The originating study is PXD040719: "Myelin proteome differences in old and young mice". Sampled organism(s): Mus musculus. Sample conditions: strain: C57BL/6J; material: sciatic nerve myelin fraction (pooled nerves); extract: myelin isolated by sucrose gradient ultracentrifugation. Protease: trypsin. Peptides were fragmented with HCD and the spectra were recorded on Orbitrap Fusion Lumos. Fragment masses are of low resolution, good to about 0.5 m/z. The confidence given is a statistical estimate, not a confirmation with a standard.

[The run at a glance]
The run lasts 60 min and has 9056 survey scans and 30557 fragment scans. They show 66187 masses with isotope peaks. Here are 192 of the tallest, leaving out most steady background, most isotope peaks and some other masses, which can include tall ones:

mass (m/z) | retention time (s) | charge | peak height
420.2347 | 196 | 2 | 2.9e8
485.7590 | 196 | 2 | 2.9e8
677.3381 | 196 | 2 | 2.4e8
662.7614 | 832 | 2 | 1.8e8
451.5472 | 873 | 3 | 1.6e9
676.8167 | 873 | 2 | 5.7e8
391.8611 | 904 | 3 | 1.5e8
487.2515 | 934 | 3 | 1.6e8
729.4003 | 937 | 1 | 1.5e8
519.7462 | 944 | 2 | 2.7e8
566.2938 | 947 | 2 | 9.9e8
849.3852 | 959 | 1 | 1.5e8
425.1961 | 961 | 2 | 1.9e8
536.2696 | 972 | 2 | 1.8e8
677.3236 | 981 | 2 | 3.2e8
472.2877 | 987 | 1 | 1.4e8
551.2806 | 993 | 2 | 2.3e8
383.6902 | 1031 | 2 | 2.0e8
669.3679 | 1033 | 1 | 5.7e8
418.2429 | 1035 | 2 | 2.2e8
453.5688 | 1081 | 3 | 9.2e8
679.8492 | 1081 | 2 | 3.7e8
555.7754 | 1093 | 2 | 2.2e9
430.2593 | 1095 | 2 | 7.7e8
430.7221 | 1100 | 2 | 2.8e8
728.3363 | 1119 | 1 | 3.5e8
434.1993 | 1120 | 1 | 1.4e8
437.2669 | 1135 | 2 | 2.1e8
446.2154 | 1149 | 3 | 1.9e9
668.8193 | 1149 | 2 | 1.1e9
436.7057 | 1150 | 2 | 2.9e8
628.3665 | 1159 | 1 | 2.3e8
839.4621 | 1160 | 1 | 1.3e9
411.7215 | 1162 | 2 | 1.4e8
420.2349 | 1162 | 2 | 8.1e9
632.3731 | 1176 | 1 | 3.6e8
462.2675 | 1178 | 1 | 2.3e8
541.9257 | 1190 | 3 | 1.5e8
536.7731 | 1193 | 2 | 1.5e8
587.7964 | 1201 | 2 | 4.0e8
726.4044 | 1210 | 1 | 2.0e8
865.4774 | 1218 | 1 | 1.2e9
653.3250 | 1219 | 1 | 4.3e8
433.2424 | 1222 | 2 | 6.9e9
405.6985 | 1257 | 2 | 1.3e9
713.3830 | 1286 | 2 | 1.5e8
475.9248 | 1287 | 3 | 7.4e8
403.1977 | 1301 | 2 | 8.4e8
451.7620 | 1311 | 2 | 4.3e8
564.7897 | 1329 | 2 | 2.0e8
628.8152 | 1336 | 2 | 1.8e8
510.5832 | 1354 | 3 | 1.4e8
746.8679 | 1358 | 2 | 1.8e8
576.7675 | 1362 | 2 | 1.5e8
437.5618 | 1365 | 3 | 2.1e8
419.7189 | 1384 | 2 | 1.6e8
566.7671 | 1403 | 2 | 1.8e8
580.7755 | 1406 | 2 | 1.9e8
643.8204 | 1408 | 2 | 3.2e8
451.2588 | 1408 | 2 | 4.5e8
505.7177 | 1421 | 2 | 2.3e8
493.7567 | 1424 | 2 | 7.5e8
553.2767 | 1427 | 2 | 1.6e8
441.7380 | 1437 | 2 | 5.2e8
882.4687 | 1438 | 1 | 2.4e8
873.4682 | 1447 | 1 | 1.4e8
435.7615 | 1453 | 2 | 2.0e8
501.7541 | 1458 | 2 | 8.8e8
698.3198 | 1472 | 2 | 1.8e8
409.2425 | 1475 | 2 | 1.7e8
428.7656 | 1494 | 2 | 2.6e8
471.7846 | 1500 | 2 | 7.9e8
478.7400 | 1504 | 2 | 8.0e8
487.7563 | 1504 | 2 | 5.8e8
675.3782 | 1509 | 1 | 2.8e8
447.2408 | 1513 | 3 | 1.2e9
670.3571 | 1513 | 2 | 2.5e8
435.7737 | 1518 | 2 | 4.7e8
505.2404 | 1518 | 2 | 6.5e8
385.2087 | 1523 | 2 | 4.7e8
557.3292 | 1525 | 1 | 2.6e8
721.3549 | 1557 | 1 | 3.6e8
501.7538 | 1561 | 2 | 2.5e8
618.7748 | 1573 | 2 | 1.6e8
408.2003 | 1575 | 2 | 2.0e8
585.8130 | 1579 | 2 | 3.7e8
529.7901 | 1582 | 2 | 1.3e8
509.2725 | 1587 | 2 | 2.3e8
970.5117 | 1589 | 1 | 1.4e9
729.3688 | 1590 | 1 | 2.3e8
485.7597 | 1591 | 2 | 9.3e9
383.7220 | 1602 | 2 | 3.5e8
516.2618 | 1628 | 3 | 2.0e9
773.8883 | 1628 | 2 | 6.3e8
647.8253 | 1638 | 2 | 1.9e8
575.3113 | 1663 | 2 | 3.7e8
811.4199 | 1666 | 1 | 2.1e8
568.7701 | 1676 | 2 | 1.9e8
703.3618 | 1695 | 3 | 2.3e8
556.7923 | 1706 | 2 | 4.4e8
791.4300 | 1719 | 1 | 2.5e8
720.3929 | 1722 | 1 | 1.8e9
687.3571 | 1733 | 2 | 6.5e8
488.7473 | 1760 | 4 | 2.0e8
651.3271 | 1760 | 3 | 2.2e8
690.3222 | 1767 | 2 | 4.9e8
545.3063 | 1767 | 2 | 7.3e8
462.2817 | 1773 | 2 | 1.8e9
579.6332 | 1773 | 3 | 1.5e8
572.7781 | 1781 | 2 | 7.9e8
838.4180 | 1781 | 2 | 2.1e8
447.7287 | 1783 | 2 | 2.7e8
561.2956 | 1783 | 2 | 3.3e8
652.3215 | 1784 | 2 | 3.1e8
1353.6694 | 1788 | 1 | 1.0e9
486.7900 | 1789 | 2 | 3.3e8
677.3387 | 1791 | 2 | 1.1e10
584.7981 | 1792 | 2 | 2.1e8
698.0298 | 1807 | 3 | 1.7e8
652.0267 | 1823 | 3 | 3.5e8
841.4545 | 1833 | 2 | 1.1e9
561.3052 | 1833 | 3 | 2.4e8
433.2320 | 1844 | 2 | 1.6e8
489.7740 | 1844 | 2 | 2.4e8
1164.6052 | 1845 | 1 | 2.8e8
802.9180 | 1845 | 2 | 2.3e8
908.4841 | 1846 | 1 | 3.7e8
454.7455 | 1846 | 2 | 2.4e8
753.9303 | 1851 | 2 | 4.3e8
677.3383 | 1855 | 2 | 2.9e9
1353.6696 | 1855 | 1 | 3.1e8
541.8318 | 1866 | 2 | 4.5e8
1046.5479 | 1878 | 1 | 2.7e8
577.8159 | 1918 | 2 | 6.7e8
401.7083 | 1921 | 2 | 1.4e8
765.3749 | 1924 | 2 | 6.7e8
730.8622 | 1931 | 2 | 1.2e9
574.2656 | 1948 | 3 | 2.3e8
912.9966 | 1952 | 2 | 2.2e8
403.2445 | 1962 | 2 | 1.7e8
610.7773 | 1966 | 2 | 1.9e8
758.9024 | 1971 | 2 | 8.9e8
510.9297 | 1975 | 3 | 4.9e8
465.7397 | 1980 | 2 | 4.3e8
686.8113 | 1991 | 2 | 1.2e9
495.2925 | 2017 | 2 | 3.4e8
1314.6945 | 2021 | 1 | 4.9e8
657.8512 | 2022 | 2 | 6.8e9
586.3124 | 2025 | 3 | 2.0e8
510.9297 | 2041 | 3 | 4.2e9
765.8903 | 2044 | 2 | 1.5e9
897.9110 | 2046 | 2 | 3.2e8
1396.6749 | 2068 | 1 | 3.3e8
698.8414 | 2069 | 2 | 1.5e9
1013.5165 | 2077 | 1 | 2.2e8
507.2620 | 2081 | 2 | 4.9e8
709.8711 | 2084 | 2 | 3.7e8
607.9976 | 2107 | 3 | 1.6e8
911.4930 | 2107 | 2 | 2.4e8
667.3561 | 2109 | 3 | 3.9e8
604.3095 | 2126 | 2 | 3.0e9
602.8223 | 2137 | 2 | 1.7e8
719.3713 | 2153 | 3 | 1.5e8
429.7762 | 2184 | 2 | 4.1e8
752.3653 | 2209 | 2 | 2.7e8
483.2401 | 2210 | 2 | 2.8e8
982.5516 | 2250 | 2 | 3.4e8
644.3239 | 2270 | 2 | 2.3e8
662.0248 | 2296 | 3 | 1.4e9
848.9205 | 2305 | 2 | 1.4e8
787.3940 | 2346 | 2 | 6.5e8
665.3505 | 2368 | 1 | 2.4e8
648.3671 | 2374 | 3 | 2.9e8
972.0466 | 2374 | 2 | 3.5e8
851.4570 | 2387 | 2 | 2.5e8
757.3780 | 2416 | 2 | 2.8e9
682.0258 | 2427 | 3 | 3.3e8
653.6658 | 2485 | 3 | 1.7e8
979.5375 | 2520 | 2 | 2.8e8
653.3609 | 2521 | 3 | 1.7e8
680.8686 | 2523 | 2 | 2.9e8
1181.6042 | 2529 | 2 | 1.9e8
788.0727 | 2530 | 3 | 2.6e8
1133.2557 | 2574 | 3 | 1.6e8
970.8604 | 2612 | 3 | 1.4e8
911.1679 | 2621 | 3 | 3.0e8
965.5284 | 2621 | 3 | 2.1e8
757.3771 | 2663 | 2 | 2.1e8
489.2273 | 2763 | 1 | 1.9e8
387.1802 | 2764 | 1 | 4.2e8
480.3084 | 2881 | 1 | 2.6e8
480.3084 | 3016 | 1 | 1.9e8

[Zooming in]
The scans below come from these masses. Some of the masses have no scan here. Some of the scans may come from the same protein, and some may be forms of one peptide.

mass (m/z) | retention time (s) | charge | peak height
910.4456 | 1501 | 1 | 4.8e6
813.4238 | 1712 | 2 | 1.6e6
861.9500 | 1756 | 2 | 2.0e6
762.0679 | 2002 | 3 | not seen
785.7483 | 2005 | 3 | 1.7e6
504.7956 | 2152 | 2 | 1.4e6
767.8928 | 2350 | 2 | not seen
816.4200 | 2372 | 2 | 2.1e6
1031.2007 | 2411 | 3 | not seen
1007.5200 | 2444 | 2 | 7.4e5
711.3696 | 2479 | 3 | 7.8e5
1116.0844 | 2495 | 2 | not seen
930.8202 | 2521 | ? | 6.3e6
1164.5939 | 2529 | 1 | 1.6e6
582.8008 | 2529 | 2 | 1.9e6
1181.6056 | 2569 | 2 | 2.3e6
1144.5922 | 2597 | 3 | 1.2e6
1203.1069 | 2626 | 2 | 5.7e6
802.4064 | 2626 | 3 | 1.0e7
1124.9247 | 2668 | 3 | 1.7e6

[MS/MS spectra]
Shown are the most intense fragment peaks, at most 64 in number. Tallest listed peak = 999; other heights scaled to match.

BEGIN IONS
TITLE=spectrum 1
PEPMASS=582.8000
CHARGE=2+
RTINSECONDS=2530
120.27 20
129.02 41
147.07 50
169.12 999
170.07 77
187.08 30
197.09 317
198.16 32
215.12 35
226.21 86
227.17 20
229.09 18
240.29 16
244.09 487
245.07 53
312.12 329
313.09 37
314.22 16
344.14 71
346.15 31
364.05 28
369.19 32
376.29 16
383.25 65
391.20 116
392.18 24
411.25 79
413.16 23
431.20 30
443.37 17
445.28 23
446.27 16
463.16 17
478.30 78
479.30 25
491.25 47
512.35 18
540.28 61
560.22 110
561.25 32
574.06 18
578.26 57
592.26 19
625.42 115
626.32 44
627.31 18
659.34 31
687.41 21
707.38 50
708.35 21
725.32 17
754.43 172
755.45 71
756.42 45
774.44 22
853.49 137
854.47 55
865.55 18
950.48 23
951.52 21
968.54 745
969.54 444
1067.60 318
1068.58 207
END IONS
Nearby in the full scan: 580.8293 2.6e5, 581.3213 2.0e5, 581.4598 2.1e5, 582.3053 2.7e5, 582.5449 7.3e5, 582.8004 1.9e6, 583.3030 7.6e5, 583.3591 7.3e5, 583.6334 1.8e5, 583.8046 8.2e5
Annotation:
mz,ion
169.12,a2
968.54,y8
244.09,y2
969.54,y8 isotope
312.12,b3
1067.60,y9
197.09,b2
1068.58,y9 isotope
754.43,y6
853.49,y7
391.20,y3
625.42,y5
226.21,y2-H2O
411.25,b4
478.30,y4
755.45,y6 isotope
383.25,a4
540.28,b5
854.47,y7 isotope
147.07,y1
626.32,y5 isotope
659.34,a6
479.30,y4 isotope
392.18,y3 isotope
950.48,y8-H2O
774.44,b7
687.41,b6
Leading candidate: PVDVEFSFPK
Chance of being right: 0.99
From: Periaxin (Prx, O55103)

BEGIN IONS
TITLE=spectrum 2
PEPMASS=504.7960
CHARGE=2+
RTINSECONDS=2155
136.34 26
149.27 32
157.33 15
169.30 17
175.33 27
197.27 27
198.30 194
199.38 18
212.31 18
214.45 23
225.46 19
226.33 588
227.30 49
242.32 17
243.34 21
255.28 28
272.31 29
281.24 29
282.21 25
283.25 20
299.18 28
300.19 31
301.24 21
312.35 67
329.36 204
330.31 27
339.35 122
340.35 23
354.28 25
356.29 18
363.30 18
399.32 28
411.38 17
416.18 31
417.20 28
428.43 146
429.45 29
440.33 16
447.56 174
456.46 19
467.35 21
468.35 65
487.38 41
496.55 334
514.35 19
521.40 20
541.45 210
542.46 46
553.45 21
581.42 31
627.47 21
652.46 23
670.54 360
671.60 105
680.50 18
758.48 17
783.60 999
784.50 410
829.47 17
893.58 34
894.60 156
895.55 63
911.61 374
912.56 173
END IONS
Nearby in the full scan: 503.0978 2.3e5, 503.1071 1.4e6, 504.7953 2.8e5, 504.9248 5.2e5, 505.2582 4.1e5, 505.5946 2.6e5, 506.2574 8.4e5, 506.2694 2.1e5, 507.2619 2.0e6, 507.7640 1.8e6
Annotation:
mz,ion
783.60,y7
226.33,b2
784.50,y7 isotope
911.61,y8
670.54,y6
541.45,y5
329.36,y3
198.30,a2
447.56,y8-H2O^2+
912.56,y8 isotope
894.60,y8-NH3
428.43,y4
339.35,b3
671.60,y6 isotope
312.35,y3-NH3
468.35,b4
895.55,y8-NH3 isotope
542.46,y5 isotope
893.58,y8-H2O
581.42,b5
272.31,y2
429.45,y4 isotope
255.28,y2-NH3
175.33,y1
553.45,a5
680.50,b6
Leading candidate: PQIELVGPR
Chance of being right: 0.50
Other possibilities: PQLELVGPR 0.50
From: Periaxin (Prx, O55103)

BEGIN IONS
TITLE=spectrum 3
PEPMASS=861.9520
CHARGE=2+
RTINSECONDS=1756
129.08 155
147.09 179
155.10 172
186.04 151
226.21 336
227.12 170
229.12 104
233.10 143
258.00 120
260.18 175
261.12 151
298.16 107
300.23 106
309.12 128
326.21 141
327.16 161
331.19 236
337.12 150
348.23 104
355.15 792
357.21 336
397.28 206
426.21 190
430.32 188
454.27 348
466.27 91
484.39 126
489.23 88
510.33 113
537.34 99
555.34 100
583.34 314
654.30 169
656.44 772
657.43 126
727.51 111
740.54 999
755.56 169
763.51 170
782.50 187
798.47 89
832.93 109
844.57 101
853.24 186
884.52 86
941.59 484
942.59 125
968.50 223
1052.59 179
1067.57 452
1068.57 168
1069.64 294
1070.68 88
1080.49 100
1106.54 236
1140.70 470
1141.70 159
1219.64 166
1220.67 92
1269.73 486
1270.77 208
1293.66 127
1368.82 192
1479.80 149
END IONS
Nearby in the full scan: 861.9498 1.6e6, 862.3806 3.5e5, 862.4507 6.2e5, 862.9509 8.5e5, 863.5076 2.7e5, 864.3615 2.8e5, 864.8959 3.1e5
Annotation:
mz,ion
740.54,y14-H2O^2+
355.15,b4
656.44,y6
1269.73,y12
941.59,y9
1140.70,y11
1067.57,b11
454.27,b5
226.21,b3
583.34,b6
1069.64,y10
331.19,y3
968.50,b10
1270.77,y12 isotope
1368.82,y13
426.21,a5
430.32,y4
782.50,b8
853.24,precursor-H2O^2+
147.09,y1
1052.59,y10-NH3
260.18,y2
155.10,b2
755.56,y7
654.30,b7
1068.57,b11 isotope
327.16,a4
1141.70,y11 isotope
129.08,y1-H2O
337.12,b4-H2O
1479.80,y14-H2O
1293.66,b13
657.43,y6 isotope
942.59,y9 isotope
555.34,a6
1070.68,y10 isotope
884.52,y8
Leading candidate: PGAEVEAQGEVPEVALK
Chance of being right: 0.99
From: Periaxin (Prx, O55103)

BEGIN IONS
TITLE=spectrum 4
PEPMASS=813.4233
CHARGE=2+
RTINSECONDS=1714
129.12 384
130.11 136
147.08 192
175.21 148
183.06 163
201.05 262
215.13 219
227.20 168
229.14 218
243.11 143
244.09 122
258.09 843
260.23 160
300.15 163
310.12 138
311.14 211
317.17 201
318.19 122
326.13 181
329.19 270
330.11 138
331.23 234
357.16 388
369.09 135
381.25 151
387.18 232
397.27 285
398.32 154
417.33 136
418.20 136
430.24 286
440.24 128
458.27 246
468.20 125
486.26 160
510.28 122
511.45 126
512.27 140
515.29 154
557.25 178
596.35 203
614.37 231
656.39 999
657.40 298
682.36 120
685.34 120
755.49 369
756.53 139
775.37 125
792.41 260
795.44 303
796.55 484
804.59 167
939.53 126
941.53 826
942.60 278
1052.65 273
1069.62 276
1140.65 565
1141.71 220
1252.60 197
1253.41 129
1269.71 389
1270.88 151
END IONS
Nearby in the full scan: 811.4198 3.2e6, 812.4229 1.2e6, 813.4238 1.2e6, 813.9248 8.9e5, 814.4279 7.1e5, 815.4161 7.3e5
Relative to scan 3, this peptide measures about 97.06 Da lighter. Shared peaks include scan 3's y3, y4, y6, y7, y9, y10, y11 and y12. Moved by the same mass: that scan's b4 to 258.09 (b3 here), b5 to 357.16 (b4 here), b6 to 486.26 (b5 here), b7 to 557.25 (b6 here), b8 to 685.34 (b7 here).
Annotation:
mz,ion
656.39,y6
258.09,b3
941.53,y9
1140.65,y11
1269.71,y12
357.16,b4
129.12,b2 or y1-H2O
755.49,y7
657.40,y6 isotope
430.24,y4
942.60,y9 isotope
1069.62,y10
329.19,a4
458.27,a5
331.23,y3
1141.71,y11 isotope
1252.60,y12-NH3
147.08,y1
557.25,b6
804.59,precursor-H2O^2+
260.23,y2
486.26,b5
1270.88,y12 isotope
756.53,y7 isotope
1253.41,y12-NH3 isotope
468.20,b5-H2O
685.34,b7
Leading candidate: GAEVEAQGEVPEVALK
Chance of being right: 0.99
From: Periaxin (Prx, O55103)

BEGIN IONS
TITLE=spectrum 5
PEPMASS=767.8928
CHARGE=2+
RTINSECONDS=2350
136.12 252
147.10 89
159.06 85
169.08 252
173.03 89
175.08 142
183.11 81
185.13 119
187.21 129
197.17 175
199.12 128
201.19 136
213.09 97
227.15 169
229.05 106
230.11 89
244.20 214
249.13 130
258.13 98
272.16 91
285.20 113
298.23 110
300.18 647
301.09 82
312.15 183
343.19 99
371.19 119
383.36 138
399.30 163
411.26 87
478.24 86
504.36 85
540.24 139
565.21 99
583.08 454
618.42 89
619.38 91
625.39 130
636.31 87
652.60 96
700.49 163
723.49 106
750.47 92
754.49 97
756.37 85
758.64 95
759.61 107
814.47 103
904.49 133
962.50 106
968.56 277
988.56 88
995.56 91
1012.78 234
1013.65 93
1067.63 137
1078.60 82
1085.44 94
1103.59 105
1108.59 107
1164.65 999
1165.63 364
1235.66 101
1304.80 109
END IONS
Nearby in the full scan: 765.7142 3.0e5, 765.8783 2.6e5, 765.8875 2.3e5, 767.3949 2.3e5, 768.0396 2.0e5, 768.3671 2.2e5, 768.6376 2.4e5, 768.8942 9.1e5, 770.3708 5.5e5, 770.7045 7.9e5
Compared with scan 1, this peptide measures about 370.19 Da heavier. Recurring here: scan 1's y1, y2, y4, y5, y6, y8 and y9.
Annotation:
mz,ion
1164.65,y10
300.18,b3
583.08,y10^2+
1165.63,y10 isotope
968.56,y8
169.08,b2-H2O
244.20,y2
227.15,y2-NH3
1067.63,y9
625.39,y5
187.21,b2
371.19,b4
1235.66,y11
343.19,a4
754.49,y6
272.16,a3
147.10,y1
618.42,y11^2+
478.24,y4
159.06,a2
Leading candidate: ADLAPVDVEFSFPK
Chance of being right: 0.99
From: Periaxin (Prx, O55103)

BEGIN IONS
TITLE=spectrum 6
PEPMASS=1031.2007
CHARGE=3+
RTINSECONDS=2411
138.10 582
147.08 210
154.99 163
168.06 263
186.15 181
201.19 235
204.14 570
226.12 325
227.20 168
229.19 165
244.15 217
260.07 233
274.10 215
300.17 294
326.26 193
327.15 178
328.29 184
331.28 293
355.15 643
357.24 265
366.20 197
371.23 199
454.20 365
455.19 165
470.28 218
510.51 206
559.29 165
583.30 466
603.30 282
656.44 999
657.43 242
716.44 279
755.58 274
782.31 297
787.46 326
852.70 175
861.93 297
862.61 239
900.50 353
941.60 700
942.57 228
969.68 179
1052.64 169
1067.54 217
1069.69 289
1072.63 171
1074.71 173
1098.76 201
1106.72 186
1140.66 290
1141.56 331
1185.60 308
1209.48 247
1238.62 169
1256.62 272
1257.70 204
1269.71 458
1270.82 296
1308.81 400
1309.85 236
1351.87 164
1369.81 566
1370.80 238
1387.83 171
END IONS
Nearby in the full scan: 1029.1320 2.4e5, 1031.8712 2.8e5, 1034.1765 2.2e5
Against scan 3, this peptide measures about 1368.69 Da heavier. The peaks in common include that scan's y1, y3, y6, y7, y9, y10, y11 and y12.
Annotation:
mz,ion
656.44,y6
941.60,y9
1369.81,b14
1269.71,y12
1185.60,b12
861.93,y17^2+
1270.82,y12 isotope
300.17,a3
331.28,y3
1140.66,y11
1069.69,y10
755.58,y7
1256.62,b13
657.43,y6 isotope
862.61,b18^2+
1370.80,b14 isotope
201.19,a2
942.57,y9 isotope
470.28,b5
147.08,y1
1257.70,b13 isotope
371.23,a4
328.29,b3
1072.63,b11
1052.64,y10-NH3
1238.62,b13-H2O
229.19,b2
559.29,y5
Leading candidate: LDVAAPSM(ox)GVDLALPGAEVEAQGEVPEVALK
Chance of being right: 0.75
Other possibilities: LDVAAP(ox)SMGVDLALPGAEVEAQGEVPEVALK 0.25
From: Periaxin (Prx, O55103)

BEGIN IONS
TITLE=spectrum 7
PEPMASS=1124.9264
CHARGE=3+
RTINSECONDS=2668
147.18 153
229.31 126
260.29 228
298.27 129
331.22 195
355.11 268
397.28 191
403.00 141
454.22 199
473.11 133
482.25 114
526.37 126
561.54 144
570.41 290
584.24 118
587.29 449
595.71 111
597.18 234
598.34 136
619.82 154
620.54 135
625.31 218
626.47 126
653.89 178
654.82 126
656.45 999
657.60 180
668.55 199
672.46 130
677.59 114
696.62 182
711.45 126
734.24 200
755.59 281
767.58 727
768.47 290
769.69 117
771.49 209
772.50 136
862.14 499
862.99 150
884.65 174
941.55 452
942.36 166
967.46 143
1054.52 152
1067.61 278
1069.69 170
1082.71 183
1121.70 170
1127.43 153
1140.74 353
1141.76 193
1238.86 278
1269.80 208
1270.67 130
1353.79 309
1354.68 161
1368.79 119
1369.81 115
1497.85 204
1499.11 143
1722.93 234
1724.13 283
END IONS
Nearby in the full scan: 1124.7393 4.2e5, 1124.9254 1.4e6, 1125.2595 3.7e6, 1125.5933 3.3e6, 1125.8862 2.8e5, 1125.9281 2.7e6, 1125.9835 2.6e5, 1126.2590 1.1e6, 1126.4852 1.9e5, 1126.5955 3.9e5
Against scan 3, the neutral mass is about 1649.87 Da heavier. Recurring here: scan 3's y6, y7, y8, y9, y10, y11, y12 and y13.
Annotation:
mz,ion
656.45,y6
767.58,b8
862.14,y17^2+
941.55,y9
1140.74,y11
1353.79,b14
768.47,b8 isotope
755.59,y7
1238.86,b13
1722.93,y17
260.29,y2
625.31,b6
1269.80,y12
1497.85,y14
331.22,y3
1141.76,y11 isotope
1082.71,b11
696.62,b7
657.60,y6 isotope
884.65,y8
1121.70,b12-H2O
1069.69,y10
942.36,y9 isotope
1354.68,b14 isotope
147.18,y1
1270.67,y12 isotope
298.27,b3
526.37,b5
1368.79,y13
1369.81,y13 isotope
677.59,b14^2+
Leading candidate: VPTLDVAAPSMGVDLALPGAEVEAQGEVPEVALK
Chance of being right: 0.99
From: Periaxin (Prx, O55103)

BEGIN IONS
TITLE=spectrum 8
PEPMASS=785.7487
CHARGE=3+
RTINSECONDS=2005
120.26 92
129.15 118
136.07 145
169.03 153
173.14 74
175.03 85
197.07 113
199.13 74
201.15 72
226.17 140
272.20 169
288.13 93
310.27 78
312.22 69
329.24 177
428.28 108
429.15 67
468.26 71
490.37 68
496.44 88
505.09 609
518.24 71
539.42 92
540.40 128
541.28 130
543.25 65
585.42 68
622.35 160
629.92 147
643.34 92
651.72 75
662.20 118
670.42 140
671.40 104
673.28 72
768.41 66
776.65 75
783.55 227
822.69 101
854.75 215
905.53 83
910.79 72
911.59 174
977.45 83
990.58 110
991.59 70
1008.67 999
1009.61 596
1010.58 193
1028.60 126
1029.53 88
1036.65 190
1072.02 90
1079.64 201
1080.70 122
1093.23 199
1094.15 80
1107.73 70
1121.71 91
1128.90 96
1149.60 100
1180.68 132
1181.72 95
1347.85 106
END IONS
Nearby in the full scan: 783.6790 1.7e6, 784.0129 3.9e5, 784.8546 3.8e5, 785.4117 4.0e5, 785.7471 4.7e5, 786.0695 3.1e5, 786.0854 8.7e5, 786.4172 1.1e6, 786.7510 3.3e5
Annotation:
mz,ion
1008.67,y9
505.09,y9^2+
1009.61,y9 isotope
783.55,y7
1079.64,y10
329.24,y3
911.59,y8
272.20,y2
629.92,b14-H2O^2+
136.07,b3^2+
670.42,y6
1180.68,y11
541.28,y5
540.40,y10^2+
1028.60,b12
1080.70,y10 isotope
990.58,y9-H2O
428.28,y4
1181.72,y11 isotope
643.34,a7
120.26,immonium F
1029.53,b12 isotope
175.03,y1
312.22,y3-NH3
Leading candidate: AKAEAEAATGAGFTAPQIELVGPR
Chance of being right: 0.50
Other possibilities: AKAEAEAATGAGFTAPQLELVGPR 0.50
From: Periaxin (Prx, O55103)

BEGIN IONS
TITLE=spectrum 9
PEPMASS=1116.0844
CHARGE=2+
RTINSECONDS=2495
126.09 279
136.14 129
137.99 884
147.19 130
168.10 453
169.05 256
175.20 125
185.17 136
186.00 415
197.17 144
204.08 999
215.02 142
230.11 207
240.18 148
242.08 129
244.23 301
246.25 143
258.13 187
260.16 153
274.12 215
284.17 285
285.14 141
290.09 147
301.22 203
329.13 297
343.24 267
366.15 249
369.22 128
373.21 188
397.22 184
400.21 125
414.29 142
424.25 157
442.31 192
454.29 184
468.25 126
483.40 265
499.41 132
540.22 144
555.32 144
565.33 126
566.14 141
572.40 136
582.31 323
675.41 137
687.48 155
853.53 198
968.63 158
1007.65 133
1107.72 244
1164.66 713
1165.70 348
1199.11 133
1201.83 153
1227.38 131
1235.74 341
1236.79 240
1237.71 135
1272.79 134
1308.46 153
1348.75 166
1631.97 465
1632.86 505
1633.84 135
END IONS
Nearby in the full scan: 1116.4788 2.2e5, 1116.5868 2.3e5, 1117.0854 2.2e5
Compared with scan 5, this peptide measures about 696.38 Da heavier. The peaks in common include that scan's y1, y2, y8 and y11.
Annotation:
mz,ion
1164.66,y10 or b13
1632.86,y15 isotope
1631.97,y15
1235.74,y11
582.31,b7-H2O
244.23,y2
329.13,b4
1236.79,y11 isotope
230.11,a3
301.22,a4
853.53,y7
442.31,b5
373.21,y3-H2O
258.13,b3
1348.75,y12
968.63,y8
424.25,b5-H2O
240.18,b3-H2O
414.29,a5
572.40,a7
499.41,b6
147.19,y1
Leading candidate: VTGALGTPADLAPVDVEFSFPK
Chance of being right: 0.99
From: Periaxin (Prx, O55103)

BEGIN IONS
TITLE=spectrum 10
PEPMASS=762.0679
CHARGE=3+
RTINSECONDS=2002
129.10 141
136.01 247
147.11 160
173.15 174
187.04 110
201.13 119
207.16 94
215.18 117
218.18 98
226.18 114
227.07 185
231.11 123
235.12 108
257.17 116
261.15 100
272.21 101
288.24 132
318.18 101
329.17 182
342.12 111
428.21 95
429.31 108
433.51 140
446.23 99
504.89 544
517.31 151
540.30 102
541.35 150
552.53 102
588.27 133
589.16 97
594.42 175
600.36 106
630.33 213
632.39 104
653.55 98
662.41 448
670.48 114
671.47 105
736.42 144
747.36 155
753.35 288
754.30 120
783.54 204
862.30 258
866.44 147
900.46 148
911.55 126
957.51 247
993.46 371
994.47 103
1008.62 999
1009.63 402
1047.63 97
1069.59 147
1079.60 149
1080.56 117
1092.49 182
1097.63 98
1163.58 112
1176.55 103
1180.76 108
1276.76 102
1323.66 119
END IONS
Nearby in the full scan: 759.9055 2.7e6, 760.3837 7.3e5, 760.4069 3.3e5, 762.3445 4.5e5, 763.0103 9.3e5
Annotation:
mz,ion
1008.62,y9
504.89,y9^2+
1009.63,y9 isotope
957.51,b11
783.54,y7
329.17,y3 or b3
594.42,b13-H2O^2+
541.35,y5
1079.60,y10
900.46,b10
911.55,y8
1080.56,y10 isotope
670.48,y6
1180.76,y11
600.36,b6
1276.76,b14
540.30,y10^2+
272.21,y2
428.21,y4
Leading candidate: KAEAEAATGAGFTAPQIELVGPR
Chance of being right: 0.50
Other possibilities: KAEAEAATGAGFTAPQLELVGPR 0.50
From: Periaxin (Prx, O55103)

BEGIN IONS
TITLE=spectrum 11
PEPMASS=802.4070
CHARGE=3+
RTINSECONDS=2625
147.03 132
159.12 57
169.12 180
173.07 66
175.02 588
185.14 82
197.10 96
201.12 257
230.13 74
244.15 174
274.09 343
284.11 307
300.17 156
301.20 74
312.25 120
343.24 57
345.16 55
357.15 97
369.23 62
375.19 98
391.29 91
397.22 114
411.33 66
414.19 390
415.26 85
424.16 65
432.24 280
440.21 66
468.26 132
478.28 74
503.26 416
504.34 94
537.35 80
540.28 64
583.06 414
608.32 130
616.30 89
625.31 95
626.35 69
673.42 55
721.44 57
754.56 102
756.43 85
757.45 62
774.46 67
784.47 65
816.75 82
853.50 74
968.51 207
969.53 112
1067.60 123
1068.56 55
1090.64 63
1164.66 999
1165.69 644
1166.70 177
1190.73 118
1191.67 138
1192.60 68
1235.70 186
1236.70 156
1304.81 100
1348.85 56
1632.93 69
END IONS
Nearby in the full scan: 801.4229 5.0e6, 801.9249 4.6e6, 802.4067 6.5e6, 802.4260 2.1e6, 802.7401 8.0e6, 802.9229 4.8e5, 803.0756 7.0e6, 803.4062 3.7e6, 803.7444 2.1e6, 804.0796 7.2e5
Relative to scan 9, this peptide measures about 174.04 Da heavier. The peaks in common include that scan's y2, y8, y11 and y12. Shifted by that mass: that scan's b3 to 432.24 (b4 here), b4 to 503.26 (b5 here), b5 to 616.30 (b6 here), b6 to 673.42 (b7 here).
Annotation:
mz,ion
1164.66,y10
1165.69,y10 isotope
175.02,b1
503.26,b5
583.06,y10^2+
414.19,b4-H2O
274.09,b2
432.24,b4
968.51,y8
1235.70,y11
244.15,y2
1236.70,y11 isotope
147.03,y1 or a1
608.32,y5-NH3
1067.60,y9
969.53,y8 isotope
754.56,y6
375.19,b3
357.15,b3-H2O
625.31,y5
504.34,b5 isotope
391.29,y3
616.30,b6
756.43,b8-H2O
415.26,b4-H2O isotope
816.75,y15^2+
478.28,y4
774.46,b8
1348.85,y12
1068.56,y9 isotope
673.42,b7
Leading candidate: (carb)-MVTGALGTPADLAPVDVEFSFPK
Chance of being right: 0.90
From: Periaxin (Prx, O55103)

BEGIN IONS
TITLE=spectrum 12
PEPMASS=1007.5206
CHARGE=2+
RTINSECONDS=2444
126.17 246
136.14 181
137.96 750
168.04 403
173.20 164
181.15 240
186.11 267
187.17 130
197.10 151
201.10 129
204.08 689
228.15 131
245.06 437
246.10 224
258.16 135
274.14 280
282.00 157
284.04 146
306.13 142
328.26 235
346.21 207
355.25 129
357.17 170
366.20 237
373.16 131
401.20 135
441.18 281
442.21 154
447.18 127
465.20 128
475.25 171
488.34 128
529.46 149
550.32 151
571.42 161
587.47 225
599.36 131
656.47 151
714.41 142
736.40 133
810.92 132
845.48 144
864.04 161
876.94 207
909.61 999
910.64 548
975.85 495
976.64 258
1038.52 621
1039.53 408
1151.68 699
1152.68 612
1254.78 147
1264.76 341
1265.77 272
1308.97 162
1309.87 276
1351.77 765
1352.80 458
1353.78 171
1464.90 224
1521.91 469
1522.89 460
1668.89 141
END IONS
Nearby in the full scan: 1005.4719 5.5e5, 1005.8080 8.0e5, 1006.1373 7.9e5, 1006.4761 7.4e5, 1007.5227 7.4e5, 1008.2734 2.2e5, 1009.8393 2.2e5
Annotation:
mz,ion
909.61,y9
1351.77,y13
1151.68,y11
1038.52,y10
1152.68,y11 isotope
910.64,y9 isotope
1521.91,y15
1522.89,y15 isotope
1352.80,y13 isotope
245.06,b2
1039.53,y10 isotope
1264.76,y12
1265.77,y12 isotope
328.26,b3-H2O
1464.90,y14
346.21,b3
475.25,b4-H2O
550.32,b5
656.47,y7
845.48,b8-H2O
1668.89,y16
465.20,a4
Leading candidate: MP(ox)TFGLSLLEPRPSGPEAV
Chance of being right: 0.70
Other possibilities: M(ox)PTFGLSLLEPRPSGPEAV 0.25
From: Periaxin (Prx, O55103)

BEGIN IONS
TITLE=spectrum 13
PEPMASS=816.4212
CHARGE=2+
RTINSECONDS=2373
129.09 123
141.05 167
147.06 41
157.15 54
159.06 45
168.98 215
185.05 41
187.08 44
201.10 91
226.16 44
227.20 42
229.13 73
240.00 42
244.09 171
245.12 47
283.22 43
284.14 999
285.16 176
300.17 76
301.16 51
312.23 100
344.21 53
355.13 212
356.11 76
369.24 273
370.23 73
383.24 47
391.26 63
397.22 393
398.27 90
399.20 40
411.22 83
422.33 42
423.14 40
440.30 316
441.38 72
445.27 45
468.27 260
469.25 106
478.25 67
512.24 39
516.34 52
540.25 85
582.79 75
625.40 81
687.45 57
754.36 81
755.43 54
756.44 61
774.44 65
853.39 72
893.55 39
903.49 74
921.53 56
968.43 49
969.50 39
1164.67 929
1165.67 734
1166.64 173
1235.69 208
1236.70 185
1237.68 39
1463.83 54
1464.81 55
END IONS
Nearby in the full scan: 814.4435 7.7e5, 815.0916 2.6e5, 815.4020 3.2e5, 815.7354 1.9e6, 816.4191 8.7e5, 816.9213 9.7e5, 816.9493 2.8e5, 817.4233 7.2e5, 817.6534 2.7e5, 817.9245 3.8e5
Relative to scan 5, this peptide measures about 97.06 Da heavier. Recurring here: that scan's y2, y4, y5, y6, y8, y10, y10^2+ and y11. Shifted by that mass: scan 5's b2 to 284.14 (b3 here), b3 to 397.22 (b4 here), b4 to 468.27 (b5 here).
Annotation:
mz,ion
284.14,b3
1164.67,y10
1165.67,y10 isotope
397.22,b4
440.30,a5
369.24,a4
468.27,b5
168.98,b2
1235.69,y11
1236.70,y11 isotope
244.09,y2
141.05,a2
129.09,y1-H2O
469.25,b5 isotope
398.27,b4 isotope
625.40,y5
754.36,y6
582.79,y10^2+
853.39,y7
478.25,y4
391.26,y3
1464.81,y13 isotope
1463.83,y13
968.43,y8
226.16,y2-H2O
147.06,y1
Leading candidate: PADLAPVDVEFSFPK
Chance of being right: 0.99
From: Periaxin (Prx, O55103)

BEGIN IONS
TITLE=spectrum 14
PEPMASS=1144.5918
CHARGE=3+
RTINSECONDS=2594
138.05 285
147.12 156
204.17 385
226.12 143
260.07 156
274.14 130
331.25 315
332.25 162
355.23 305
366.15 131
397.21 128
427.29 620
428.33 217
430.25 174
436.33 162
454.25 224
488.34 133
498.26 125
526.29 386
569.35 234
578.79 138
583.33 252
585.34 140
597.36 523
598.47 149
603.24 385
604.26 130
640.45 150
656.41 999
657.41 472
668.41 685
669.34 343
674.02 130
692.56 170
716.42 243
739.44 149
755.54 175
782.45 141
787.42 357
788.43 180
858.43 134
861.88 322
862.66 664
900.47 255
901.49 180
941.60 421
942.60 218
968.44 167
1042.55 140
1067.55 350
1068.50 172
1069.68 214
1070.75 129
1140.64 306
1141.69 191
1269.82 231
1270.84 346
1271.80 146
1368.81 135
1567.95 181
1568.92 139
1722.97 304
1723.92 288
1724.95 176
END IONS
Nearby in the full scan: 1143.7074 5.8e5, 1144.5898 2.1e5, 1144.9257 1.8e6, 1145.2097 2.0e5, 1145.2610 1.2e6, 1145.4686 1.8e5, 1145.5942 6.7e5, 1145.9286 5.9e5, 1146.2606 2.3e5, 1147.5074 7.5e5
Against scan 7, the neutral mass is about 59.00 Da heavier. Recurring here: that scan's y7, y9, y10, y11, y12, y13, y17 and y17^2+.
Annotation:
mz,ion
656.41,y6
668.41,b6
657.41,y6 isotope
941.60,y9
669.34,b6 isotope
861.88,y17^2+
331.25,y3
1140.64,y11
1722.97,y17
1723.92,y17 isotope
569.35,b5
1269.82,y12
454.25,b4
942.60,y9 isotope
1069.68,y10
755.54,y7
430.25,y4
968.44,b20^2+
436.33,b4-H2O
147.12,y1
640.45,a6
739.44,b7
782.45,a8
1368.81,y13
1070.75,y10 isotope
Leading candidate: (carb)-VPTLDVAAPSM(ox)GVDLALPGAEVEAQGEVPEVALK
Chance of being right: 0.60
Other possibilities: (carb)-VPTLDVAAP(ox)SMGVDLALPGAEVEAQGEVPEVALK 0.20
From: Periaxin (Prx, O55103), if the peptide is right

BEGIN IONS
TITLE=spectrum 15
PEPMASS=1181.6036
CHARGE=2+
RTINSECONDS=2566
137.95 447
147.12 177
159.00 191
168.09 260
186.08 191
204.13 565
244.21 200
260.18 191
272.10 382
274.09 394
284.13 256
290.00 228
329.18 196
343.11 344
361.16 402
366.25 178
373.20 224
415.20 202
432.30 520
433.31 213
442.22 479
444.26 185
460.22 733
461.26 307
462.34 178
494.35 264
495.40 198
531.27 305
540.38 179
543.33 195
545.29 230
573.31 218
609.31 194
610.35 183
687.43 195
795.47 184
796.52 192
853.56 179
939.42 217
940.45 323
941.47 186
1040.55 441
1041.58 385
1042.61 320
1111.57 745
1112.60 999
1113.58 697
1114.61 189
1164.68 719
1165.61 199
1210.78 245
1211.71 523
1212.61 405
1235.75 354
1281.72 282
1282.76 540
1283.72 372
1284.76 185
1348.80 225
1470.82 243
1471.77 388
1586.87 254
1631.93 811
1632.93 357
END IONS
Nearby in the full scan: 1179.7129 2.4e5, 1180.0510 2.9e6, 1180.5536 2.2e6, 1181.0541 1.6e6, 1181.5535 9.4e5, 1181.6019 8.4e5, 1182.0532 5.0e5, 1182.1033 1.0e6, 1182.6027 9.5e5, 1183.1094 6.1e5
Relative to scan 11, the neutral mass is about 43.01 Da lighter. The peaks in common include scan 11's y2, y10, y11 and y12. Moved by the same mass: scan 11's b5 to 460.22, b6 to 573.31.
Annotation:
mz,ion
1631.93,y15
460.22,b5
1164.68,y10
432.30,a5
442.22,b5-H2O
1632.93,y15 isotope
1235.75,y11
461.26,b5 isotope
545.29,a6
1348.80,y12
373.20,y3-H2O
573.31,b6
244.21,y2
1165.61,y10 isotope
853.56,y7
147.12,y1
Leading candidate: MVTGALGTPADLAPVDVEFSFPK
Chance of being right: 0.90
From: Periaxin (Prx, O55103)

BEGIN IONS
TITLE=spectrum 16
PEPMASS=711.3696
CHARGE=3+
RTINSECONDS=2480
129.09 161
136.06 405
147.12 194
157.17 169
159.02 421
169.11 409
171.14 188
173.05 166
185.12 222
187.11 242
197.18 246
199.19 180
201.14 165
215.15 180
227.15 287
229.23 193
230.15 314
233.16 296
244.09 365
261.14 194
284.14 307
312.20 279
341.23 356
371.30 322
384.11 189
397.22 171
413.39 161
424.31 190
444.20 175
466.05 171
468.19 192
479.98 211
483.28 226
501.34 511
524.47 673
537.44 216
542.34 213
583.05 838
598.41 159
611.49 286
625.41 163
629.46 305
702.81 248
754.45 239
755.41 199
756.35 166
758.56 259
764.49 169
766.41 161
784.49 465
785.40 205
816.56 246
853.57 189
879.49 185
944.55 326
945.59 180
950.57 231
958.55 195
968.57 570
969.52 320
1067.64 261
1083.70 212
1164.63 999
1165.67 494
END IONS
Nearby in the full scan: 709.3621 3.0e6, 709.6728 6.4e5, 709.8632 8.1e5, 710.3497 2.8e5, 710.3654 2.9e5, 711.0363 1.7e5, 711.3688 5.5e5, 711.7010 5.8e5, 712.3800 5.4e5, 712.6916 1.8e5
Against scan 9, this peptide measures about 99.07 Da lighter. The peaks in common include that scan's y1, y2 and y7. Shifted by that mass: that scan's b3 to 159.02 (b2 here), b4 to 230.15 (b3 here).
Annotation:
mz,ion
1164.63,y10 or b13
583.05,b13^2+ or y10^2+
524.47,b12-H2O^2+
968.57,y8 or b11
501.34,b6
784.49,b9
159.02,b2
244.09,y2
230.15,b3
227.15,y2-NH3
1067.64,y9
816.56,y15^2+
754.45,y6
950.57,b11-H2O or y8-H2O
483.28,b6-H2O
785.40,b9 isotope
147.12,y1
853.57,y7
879.49,b10-H2O
625.41,y5
766.41,b9-H2O
598.41,b7
Leading candidate: TGALGTPADLAPVDVEFSFPK
Chance of being right: 0.99
From: Periaxin (Prx, O55103)

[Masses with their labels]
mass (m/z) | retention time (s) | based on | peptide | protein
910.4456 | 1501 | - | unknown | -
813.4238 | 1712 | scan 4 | GAEVEAQGEVPEVALK | Prx
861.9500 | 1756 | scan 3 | PGAEVEAQGEVPEVALK | Prx
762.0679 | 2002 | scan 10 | KAEAEAATGAGFTAPQIELVGPR (I or L uncertain) | Prx
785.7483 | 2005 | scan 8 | AKAEAEAATGAGFTAPQIELVGPR (I or L uncertain) | Prx
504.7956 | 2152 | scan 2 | PQIELVGPR (I or L uncertain) | Prx
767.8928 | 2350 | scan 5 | ADLAPVDVEFSFPK | Prx
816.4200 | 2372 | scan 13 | PADLAPVDVEFSFPK | Prx
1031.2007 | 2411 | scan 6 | LDVAAPSM(ox)GVDLALPGAEVEAQGEVPEVALK (site uncertain) | Prx
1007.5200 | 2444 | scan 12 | MP(ox)TFGLSLLEPRPSGPEAV (site uncertain) | Prx
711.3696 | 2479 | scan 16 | TGALGTPADLAPVDVEFSFPK | Prx
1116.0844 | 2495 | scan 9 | VTGALGTPADLAPVDVEFSFPK | Prx
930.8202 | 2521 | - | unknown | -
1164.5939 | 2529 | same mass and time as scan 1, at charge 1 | PVDVEFSFPK | Prx
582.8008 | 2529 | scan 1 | PVDVEFSFPK | Prx
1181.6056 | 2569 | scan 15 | MVTGALGTPADLAPVDVEFSFPK | Prx
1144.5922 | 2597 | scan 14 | (carb)-VPTLDVAAPSM(ox)GVDLALPGAEVEAQGEVPEVALK (uncertain) | Prx, if the peptide is right
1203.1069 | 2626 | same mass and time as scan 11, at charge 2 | (carb)-MVTGALGTPADLAPVDVEFSFPK | Prx
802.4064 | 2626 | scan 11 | (carb)-MVTGALGTPADLAPVDVEFSFPK | Prx
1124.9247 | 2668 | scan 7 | VPTLDVAAPSMGVDLALPGAEVEAQGEVPEVALK | Prx

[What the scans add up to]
- Scans 1, 2, 3, 4, 5, 6, 7, 8, 9, 10, 11, 12, 13, 15 and 16: 14 peptides of Periaxin (Prx, O55103). These scans cover residues 140-162, 217-240, 323-356 and 393-411 of its 1391 residues. Scan 14 may belong here too.